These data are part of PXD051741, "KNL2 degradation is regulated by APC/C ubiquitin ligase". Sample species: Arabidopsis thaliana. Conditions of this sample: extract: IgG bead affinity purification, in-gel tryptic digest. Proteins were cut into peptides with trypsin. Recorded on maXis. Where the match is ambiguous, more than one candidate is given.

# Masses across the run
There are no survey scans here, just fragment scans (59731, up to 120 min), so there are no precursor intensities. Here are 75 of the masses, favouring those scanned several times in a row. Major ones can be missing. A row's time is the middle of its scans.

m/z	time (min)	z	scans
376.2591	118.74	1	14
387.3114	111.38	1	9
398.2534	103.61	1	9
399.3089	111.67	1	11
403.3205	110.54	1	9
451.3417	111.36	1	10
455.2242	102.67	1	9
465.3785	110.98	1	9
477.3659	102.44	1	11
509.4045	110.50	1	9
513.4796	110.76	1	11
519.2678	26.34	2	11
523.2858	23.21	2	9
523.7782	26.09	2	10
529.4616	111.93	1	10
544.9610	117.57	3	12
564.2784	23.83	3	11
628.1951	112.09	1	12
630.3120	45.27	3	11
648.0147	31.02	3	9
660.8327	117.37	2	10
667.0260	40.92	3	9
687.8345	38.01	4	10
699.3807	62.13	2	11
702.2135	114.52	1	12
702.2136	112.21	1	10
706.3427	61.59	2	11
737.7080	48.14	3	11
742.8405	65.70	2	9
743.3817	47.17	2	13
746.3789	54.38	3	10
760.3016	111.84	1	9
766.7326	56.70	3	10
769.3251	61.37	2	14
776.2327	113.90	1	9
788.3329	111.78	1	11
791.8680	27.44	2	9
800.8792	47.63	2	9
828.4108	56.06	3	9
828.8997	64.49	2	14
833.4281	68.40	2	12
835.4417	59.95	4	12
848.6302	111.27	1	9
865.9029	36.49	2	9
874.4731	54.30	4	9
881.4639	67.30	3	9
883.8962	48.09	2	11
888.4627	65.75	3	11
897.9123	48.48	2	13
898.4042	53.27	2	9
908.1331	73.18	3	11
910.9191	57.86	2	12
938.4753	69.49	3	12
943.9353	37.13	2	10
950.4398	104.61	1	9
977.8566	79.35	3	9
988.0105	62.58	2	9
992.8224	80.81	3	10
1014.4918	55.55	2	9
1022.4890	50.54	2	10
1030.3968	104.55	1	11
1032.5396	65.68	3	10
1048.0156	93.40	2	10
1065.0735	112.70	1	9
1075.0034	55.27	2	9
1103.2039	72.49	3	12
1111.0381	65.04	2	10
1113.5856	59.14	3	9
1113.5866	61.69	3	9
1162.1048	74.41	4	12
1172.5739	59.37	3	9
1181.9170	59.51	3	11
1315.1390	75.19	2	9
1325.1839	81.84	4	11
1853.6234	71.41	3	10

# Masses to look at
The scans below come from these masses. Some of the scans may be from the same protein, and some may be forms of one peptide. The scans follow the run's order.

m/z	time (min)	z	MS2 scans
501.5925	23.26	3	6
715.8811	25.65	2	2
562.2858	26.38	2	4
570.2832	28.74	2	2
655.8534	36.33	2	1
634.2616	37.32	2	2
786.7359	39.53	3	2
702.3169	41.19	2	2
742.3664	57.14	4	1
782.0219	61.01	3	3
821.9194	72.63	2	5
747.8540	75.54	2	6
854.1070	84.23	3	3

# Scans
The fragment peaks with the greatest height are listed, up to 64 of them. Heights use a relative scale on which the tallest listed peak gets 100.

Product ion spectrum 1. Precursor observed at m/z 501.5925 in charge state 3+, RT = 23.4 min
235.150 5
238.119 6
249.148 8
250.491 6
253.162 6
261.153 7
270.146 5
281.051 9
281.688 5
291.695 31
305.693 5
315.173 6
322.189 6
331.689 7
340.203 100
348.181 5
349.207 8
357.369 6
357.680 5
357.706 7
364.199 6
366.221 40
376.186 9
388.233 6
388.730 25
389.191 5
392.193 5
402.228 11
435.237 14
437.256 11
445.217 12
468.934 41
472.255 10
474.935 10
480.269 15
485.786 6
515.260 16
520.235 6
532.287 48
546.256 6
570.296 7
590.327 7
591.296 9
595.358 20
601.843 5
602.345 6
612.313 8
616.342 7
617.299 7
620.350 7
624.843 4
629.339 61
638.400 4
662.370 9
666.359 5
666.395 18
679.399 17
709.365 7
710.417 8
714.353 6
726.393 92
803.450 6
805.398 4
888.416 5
Possible identities: no peptide assigned

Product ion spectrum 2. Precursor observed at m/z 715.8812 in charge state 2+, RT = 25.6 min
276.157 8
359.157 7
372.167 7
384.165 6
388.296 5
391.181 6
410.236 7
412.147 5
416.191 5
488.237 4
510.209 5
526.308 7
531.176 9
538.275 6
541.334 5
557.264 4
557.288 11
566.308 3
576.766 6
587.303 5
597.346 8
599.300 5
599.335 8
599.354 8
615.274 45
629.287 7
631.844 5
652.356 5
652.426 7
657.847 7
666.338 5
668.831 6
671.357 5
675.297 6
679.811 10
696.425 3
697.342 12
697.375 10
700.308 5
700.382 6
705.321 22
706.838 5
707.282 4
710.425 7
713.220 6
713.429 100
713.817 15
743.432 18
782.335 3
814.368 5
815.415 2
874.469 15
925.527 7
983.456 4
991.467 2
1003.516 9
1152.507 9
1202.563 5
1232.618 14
Possible identities:
#1 VVTQEMPEELKK, probability 0.99
Fragment annotation: 388.296 [y_3]; 743.432 [y_6]; 874.469 [y_7]; 1003.516 [y_8]; 1232.618 [y_10]; 666.338 [y_11++]; 557.288 [b_5]; 410.236 [b_4-H2O]

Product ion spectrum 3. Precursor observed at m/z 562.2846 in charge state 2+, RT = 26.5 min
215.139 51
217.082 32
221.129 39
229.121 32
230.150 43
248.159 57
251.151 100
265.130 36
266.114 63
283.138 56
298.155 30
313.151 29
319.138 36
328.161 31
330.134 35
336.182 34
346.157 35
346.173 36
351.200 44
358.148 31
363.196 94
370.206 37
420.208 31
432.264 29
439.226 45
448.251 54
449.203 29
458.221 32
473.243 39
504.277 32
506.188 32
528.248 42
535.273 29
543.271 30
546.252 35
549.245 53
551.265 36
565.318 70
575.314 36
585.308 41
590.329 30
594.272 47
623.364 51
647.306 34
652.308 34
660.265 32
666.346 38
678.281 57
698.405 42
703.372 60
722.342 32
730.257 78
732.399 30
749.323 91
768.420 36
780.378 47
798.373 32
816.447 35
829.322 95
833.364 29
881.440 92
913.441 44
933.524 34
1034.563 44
Possible identities:
#1 EITNNEYIK, probability 0.50
#2 something else, probability 0.50
Fragment annotation: 666.346 [y_5]; 780.378 [y_6]; 881.440 [y_7]; 458.221 [b_4]; 535.273 [y_4-NH3]; 215.139 [a_2]

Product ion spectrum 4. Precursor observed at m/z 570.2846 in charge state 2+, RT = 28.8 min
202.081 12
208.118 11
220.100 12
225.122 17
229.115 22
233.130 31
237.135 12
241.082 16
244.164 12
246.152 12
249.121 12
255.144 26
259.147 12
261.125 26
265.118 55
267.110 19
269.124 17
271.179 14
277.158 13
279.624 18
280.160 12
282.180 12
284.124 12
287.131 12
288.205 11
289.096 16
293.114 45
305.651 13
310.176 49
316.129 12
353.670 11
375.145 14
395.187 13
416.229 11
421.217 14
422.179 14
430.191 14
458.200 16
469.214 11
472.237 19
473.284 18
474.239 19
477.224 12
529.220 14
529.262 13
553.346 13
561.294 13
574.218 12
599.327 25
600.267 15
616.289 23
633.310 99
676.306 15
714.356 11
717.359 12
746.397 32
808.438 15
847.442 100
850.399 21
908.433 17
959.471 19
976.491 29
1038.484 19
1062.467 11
Possible identities:
#1 YETIC(cam)QGLR, probability 0.90
Fragment annotation: 288.205 [y_2]; 473.284 [y_4]; 633.310 [y_5]; 746.397 [y_6]; 847.442 [y_7]; 976.491 [y_8]; 293.114 [b_2]; 271.179 [y_2-NH3]; 616.289 [y_5-NH3]; 959.471 [y_8-NH3]; 265.118 [a_2]

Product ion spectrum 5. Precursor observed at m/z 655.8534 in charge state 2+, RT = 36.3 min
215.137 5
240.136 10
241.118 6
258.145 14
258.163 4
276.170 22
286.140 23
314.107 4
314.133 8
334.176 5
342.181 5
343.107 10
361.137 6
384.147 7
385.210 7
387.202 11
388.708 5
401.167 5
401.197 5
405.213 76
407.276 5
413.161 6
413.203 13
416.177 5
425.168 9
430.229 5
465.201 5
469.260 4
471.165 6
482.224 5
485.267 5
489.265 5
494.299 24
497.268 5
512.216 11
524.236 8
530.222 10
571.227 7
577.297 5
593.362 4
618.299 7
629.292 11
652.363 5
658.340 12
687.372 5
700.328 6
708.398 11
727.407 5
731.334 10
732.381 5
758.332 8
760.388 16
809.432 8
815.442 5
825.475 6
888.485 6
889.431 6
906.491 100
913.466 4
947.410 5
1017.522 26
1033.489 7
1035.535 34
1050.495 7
Possible identities:
#1 FKEPTDVSFIK, probability 0.99
Fragment annotation: 494.299 [y_4]; 593.362 [y_5]; 708.398 [y_6]; 809.432 [y_7]; 906.491 [y_8]; 1035.535 [y_9]; 276.170 [b_2]; 405.213 [b_3]; 888.485 [y_8-H2O]; 1017.522 [y_9-H2O]; 258.163 [b_2-H2O]; 387.202 [b_3-H2O]; 700.328 [b_6-H2O]; 1033.489 [b_9-H2O]; 240.136 [internal KE-H2O]; 258.145 [internal KE]; 314.133 [internal PTD]; 334.176 [internal VSF]; 413.203 [internal PTDV]

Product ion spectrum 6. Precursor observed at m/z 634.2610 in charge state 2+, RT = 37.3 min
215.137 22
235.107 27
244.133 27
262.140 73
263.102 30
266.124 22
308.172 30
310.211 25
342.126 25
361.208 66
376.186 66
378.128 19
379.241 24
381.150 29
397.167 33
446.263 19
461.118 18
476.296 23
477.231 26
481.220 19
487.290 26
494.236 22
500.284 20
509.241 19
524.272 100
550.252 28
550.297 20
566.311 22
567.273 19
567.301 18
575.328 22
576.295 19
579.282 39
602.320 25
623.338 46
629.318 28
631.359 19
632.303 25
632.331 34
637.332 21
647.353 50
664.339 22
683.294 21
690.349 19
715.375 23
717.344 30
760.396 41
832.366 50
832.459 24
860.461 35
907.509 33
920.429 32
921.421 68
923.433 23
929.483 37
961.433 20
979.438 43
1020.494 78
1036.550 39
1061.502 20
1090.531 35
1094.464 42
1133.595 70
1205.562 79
Possible identities:
#1 (ac)-MDFDDDDKPK, probability 0.90
Fragment annotation: 487.290 [y_4]; 602.320 [y_5]; 717.344 [y_6]; 832.366 [y_7]; 979.438 [y_8]; 1094.464 [y_9]; 961.433 [y_8-H2O]; 481.220 [y_8-H2O++]

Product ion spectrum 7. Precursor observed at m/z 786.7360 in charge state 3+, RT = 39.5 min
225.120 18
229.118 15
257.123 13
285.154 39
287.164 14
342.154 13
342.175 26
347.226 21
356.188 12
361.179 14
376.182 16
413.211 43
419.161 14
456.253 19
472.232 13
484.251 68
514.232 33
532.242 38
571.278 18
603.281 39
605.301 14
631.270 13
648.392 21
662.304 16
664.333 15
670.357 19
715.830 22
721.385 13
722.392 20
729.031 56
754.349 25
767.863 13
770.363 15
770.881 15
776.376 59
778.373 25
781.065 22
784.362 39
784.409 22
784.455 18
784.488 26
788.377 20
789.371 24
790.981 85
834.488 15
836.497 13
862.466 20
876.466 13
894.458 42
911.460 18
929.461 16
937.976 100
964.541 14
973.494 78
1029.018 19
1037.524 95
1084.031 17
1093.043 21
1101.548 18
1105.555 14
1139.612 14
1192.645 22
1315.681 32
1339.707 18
Possible identities:
#1 GVQQASTDQKPINEETWVSLK, probability 0.99
Fragment annotation: 347.226 [y_3]; 862.466 [y_7]; 1105.555 [y_9]; 1315.681 [y_11]; 722.392 [y_12++]; 894.458 [y_15++]; 937.976 [y_16++]; 973.494 [y_17++]; 1037.524 [y_18++]; 1101.548 [y_19++]; 285.154 [b_3]; 413.211 [b_4]; 484.251 [b_5]; 571.278 [b_6]; 929.461 [y_16-NH3++]; 1029.018 [y_18-NH3++]; 1093.043 [y_19-NH3++]; 456.253 [a_5]; 781.065 [prec-NH3+++]; 257.123 [internal QQ]; 356.188 [internal VQQ]

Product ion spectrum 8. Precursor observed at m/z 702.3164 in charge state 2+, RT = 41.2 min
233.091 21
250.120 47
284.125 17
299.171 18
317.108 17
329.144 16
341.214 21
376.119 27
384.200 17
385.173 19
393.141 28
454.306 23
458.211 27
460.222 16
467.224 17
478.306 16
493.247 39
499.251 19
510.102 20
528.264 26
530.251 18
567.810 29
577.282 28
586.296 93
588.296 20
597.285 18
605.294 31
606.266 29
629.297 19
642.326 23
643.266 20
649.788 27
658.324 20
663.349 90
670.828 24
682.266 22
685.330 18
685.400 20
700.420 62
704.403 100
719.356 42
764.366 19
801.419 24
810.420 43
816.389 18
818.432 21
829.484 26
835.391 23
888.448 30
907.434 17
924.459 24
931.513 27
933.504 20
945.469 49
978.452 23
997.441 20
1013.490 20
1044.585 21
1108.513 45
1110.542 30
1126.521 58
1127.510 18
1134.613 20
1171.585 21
Possible identities:
#1 NYDSNFGLNMTK, probability 0.99
Fragment annotation: 493.247 [y_4]; 663.349 [y_6]; 810.420 [y_7]; 924.459 [y_8]; 1126.521 [y_10]; 393.141 [b_3]; 907.434 [y_8-NH3]; 1108.513 [y_10-H2O]; 376.119 [b_3-NH3]; 250.120 [a_2]; 317.108 [internal DSN]; 460.222 [internal LNMT]

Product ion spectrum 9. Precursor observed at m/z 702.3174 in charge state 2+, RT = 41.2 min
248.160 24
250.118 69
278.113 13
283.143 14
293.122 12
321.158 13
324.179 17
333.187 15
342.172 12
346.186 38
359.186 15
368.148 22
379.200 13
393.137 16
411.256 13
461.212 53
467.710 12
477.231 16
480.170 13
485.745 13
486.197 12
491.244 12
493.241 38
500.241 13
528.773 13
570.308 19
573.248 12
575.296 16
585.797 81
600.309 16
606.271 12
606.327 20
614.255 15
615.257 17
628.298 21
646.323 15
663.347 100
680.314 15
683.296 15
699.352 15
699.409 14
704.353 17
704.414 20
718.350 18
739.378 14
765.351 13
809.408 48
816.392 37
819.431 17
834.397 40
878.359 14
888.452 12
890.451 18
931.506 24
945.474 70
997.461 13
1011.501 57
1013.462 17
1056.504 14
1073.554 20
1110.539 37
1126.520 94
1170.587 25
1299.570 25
The same precursor as scan 8 and at about the same time. Shared peaks include scan 8's b_3, y_4, y_6 and y_10.
Possible identities:
#1 NYDSNFGLNMTK, probability 0.99
Fragment annotation: 248.160 [y_2]; 379.200 [y_3]; 493.241 [y_4]; 606.327 [y_5]; 663.347 [y_6]; 1011.501 [y_9]; 1126.520 [y_10]; 278.113 [b_2]; 393.137 [b_3]; 480.170 [b_4]; 646.323 [y_6-NH3]; 250.118 [a_2]

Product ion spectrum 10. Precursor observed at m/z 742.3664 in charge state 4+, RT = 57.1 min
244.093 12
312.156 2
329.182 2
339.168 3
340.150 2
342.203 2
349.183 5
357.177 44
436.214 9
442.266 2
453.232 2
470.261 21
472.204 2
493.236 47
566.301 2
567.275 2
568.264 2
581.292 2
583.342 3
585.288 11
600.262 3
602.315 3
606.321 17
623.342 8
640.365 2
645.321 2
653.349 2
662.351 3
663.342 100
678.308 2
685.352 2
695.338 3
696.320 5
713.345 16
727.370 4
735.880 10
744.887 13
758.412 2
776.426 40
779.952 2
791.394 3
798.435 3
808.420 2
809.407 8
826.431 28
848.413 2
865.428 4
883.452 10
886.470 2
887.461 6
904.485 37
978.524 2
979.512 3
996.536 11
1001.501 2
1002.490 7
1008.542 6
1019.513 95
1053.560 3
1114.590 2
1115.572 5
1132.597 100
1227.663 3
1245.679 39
Possible identities:
#1 DQPMTESAPESELSPKSGVQSPPDLLNL, probability 0.35
#2 something else, probability 0.65
Fragment annotation: 996.536 [y_9]; 776.426 [y_15++]; 244.093 [b_2]; 342.203 [y_3-NH3]; 978.524 [y_9-H2O]; 979.512 [y_9-NH3]

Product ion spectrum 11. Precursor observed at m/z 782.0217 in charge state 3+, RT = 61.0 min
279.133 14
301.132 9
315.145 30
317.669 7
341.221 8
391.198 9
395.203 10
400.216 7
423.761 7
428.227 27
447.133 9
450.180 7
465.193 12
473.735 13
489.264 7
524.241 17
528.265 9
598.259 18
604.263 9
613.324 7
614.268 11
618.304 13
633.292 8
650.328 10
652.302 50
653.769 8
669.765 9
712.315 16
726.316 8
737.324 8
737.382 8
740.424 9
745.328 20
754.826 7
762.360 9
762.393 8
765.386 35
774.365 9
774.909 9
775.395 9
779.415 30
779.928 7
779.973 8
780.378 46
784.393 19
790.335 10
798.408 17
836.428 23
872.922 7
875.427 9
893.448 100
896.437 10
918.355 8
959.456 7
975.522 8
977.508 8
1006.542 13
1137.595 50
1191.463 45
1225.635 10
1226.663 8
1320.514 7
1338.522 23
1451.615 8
Possible identities:
#1 HYAPEFSDEDFLGALQEYGR, probability 0.99
Fragment annotation: 395.203 [y_3]; 524.241 [y_4]; 652.302 [y_5]; 765.386 [y_6]; 836.428 [y_7]; 893.448 [y_8]; 1006.542 [y_9]; 301.132 [b_2]; 598.259 [b_5]; 745.328 [b_6]; 1191.463 [b_10]; 1338.522 [b_11]; 669.765 [b_11++]; 1451.615 [b_12]; 726.316 [b_12++]; 754.826 [b_13++]; 790.335 [b_14++]; 875.427 [y_8-H2O]; 465.193 [b_8-H2O++]; 1320.514 [b_11-H2O]; 447.133 [internal SDED]

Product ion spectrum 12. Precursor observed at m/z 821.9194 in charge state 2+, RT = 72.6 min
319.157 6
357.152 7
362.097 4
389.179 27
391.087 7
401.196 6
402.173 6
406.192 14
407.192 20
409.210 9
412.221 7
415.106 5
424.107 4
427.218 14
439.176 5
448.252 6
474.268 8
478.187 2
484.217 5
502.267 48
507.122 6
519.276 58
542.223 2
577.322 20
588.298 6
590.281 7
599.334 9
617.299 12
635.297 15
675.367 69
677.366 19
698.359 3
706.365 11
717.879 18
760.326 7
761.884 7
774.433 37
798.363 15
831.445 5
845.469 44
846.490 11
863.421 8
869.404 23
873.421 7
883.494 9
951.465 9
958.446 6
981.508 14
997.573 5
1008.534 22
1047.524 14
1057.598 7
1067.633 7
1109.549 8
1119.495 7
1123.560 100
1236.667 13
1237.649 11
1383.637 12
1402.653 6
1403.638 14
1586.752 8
Possible identities:
#1 (pyro)-QPPTLDYAVGVLSGDK, probability 0.99
Fragment annotation: 319.157 [y_3]; 406.192 [y_4]; 519.276 [y_5]; 675.367 [y_7]; 774.433 [y_8]; 845.469 [y_9]; 1008.534 [y_10]; 1123.560 [y_11]; 717.879 [y_14++]; 407.192 [b_4]; 635.297 [b_6]; 798.363 [b_7]; 869.404 [b_8]; 1237.649 [b_12]; 389.179 [b_4-H2O]; 502.267 [b_5-H2O]; 617.299 [b_6-H2O]; 427.218 [internal PTLD]; 590.281 [internal PTLDY]

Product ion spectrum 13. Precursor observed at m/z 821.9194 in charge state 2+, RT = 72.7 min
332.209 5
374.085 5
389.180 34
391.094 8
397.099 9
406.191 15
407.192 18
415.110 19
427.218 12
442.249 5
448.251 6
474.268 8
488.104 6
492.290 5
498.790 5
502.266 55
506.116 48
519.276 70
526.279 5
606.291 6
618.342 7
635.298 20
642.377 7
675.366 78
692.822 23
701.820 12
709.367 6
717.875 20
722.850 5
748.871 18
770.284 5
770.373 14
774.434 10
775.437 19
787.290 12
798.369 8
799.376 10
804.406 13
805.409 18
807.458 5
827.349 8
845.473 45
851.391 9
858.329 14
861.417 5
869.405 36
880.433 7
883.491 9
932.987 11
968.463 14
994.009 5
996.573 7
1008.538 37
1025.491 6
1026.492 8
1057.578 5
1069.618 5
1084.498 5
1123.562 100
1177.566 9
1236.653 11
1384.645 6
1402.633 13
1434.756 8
The same precursor as scan 12 and at about the same time. Shared peaks include scan 12's y_4, y_5, y_7, y_8, y_9, y_10, y_11 and y_14++.
Possible identities:
#1 (pyro)-QPPTLDYAVGVLSGDK, probability 0.99
Fragment annotation: 406.191 [y_4]; 519.276 [y_5]; 618.342 [y_6]; 675.366 [y_7]; 774.434 [y_8]; 845.473 [y_9]; 1008.538 [y_10]; 1123.562 [y_11]; 1236.653 [y_12]; 1434.756 [y_14]; 717.875 [y_14++]; 407.192 [b_4]; 635.298 [b_6]; 798.369 [b_7]; 869.405 [b_8]; 968.463 [b_9]; 1025.491 [b_10]; 709.367 [y_14-NH3++]; 389.180 [b_4-H2O]; 502.266 [b_5-H2O]; 851.391 [b_8-H2O]; 770.373 [a_7]; 427.218 [internal PTLD]; 1026.492 [b_10 iso1]

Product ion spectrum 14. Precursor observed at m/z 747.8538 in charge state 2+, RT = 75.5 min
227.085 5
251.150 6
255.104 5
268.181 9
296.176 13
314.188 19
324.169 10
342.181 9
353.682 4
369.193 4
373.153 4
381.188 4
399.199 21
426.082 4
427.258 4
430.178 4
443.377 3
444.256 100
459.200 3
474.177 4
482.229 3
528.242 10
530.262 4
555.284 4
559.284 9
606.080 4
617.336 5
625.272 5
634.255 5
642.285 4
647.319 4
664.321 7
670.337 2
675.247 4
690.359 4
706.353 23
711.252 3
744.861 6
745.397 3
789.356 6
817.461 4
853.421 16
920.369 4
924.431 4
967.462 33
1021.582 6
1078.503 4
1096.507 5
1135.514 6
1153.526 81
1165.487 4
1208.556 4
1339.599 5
Possible identities:
#1 NGAVDASPVQMYSR, probability 0.60
#2 something else, probability 0.40
Fragment annotation: 967.462 [y_8]; 1153.526 [y_10]; 342.181 [b_4]; 528.242 [b_6]; 1135.514 [y_10-H2O]; 324.169 [b_4-H2O]

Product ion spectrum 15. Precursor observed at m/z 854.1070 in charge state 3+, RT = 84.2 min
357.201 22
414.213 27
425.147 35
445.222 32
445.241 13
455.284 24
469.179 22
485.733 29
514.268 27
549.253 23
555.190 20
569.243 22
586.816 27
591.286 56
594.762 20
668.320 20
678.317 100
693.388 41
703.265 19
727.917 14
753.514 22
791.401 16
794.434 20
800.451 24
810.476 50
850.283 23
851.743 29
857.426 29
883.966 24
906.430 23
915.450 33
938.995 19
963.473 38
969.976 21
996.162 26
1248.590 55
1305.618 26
Possible identities:
#1 LDILVNAAAGNFLAAAEDLSPN(deam)GFR, probability 0.45
#2 IDILVNAAAGNFLAAAEDLSPN(deam)GFR, probability 0.45
#3 something else, probability 0.10
The I/L forms fit the peaks equally well.
Fragment annotation (first sequence): 591.286 [y_5]; 678.317 [y_6]; 791.401 [y_7]; 906.430 [y_8]; 1248.590 [y_12]; 455.284 [b_4]; 810.476 [b_8]

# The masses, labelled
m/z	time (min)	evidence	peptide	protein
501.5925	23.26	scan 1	unlabelled	-
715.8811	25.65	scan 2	VVTQEMPEELKK	SIN-like family protein (Q9FGZ3)
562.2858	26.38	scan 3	EITNNEYIK (uncertain)	SIN-like family protein (Q9FGZ3), if the peptide is right
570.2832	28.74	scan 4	YETIC(cam)QGLR	SIN-like family protein (Q9FGZ3)
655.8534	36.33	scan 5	FKEPTDVSFIK	SIN-like family protein (Q9FGZ3)
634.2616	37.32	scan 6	(ac)-MDFDDDDKPK	SIN-like family protein (Q9FGZ3)
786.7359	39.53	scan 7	GVQQASTDQKPINEETWVSLK	SIN-like family protein (Q9FGZ3)
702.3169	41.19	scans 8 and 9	NYDSNFGLNMTK	SIN-like family protein (Q9FGZ3)
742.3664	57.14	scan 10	DQPMTESAPESELSPKSGVQSPPDLLNL (only a guess)	-
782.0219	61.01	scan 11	HYAPEFSDEDFLGALQEYGR	SIN-like family protein (Q9FGZ3)
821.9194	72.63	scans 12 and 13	(pyro)-QPPTLDYAVGVLSGDK	SIN-like family protein (Q9FGZ3)
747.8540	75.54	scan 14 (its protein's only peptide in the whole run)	NGAVDASPVQMYSR (uncertain)	OFUT8, if the peptide is right (rests on one peptide)
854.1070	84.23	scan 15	LDILVNAAAGNFLAAAEDLSPN(deam)GFR (I or L uncertain)	2,4-dienoyl-CoA reductase [(3E)-enoyl-CoA-producing] (A0A178V7H2)

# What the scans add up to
- Scans 2, 4, 5, 6, 7, 8, 9, 11, 12 and 13: 8 peptides of SIN-like family protein (At5g49530, Q9FGZ3). These scans cover residues 1-10, 180-191, 200-215, 259-279, 362-381, 452-462, 532-543 and 561-569 of its 689 residues. Scan 3 may belong here too.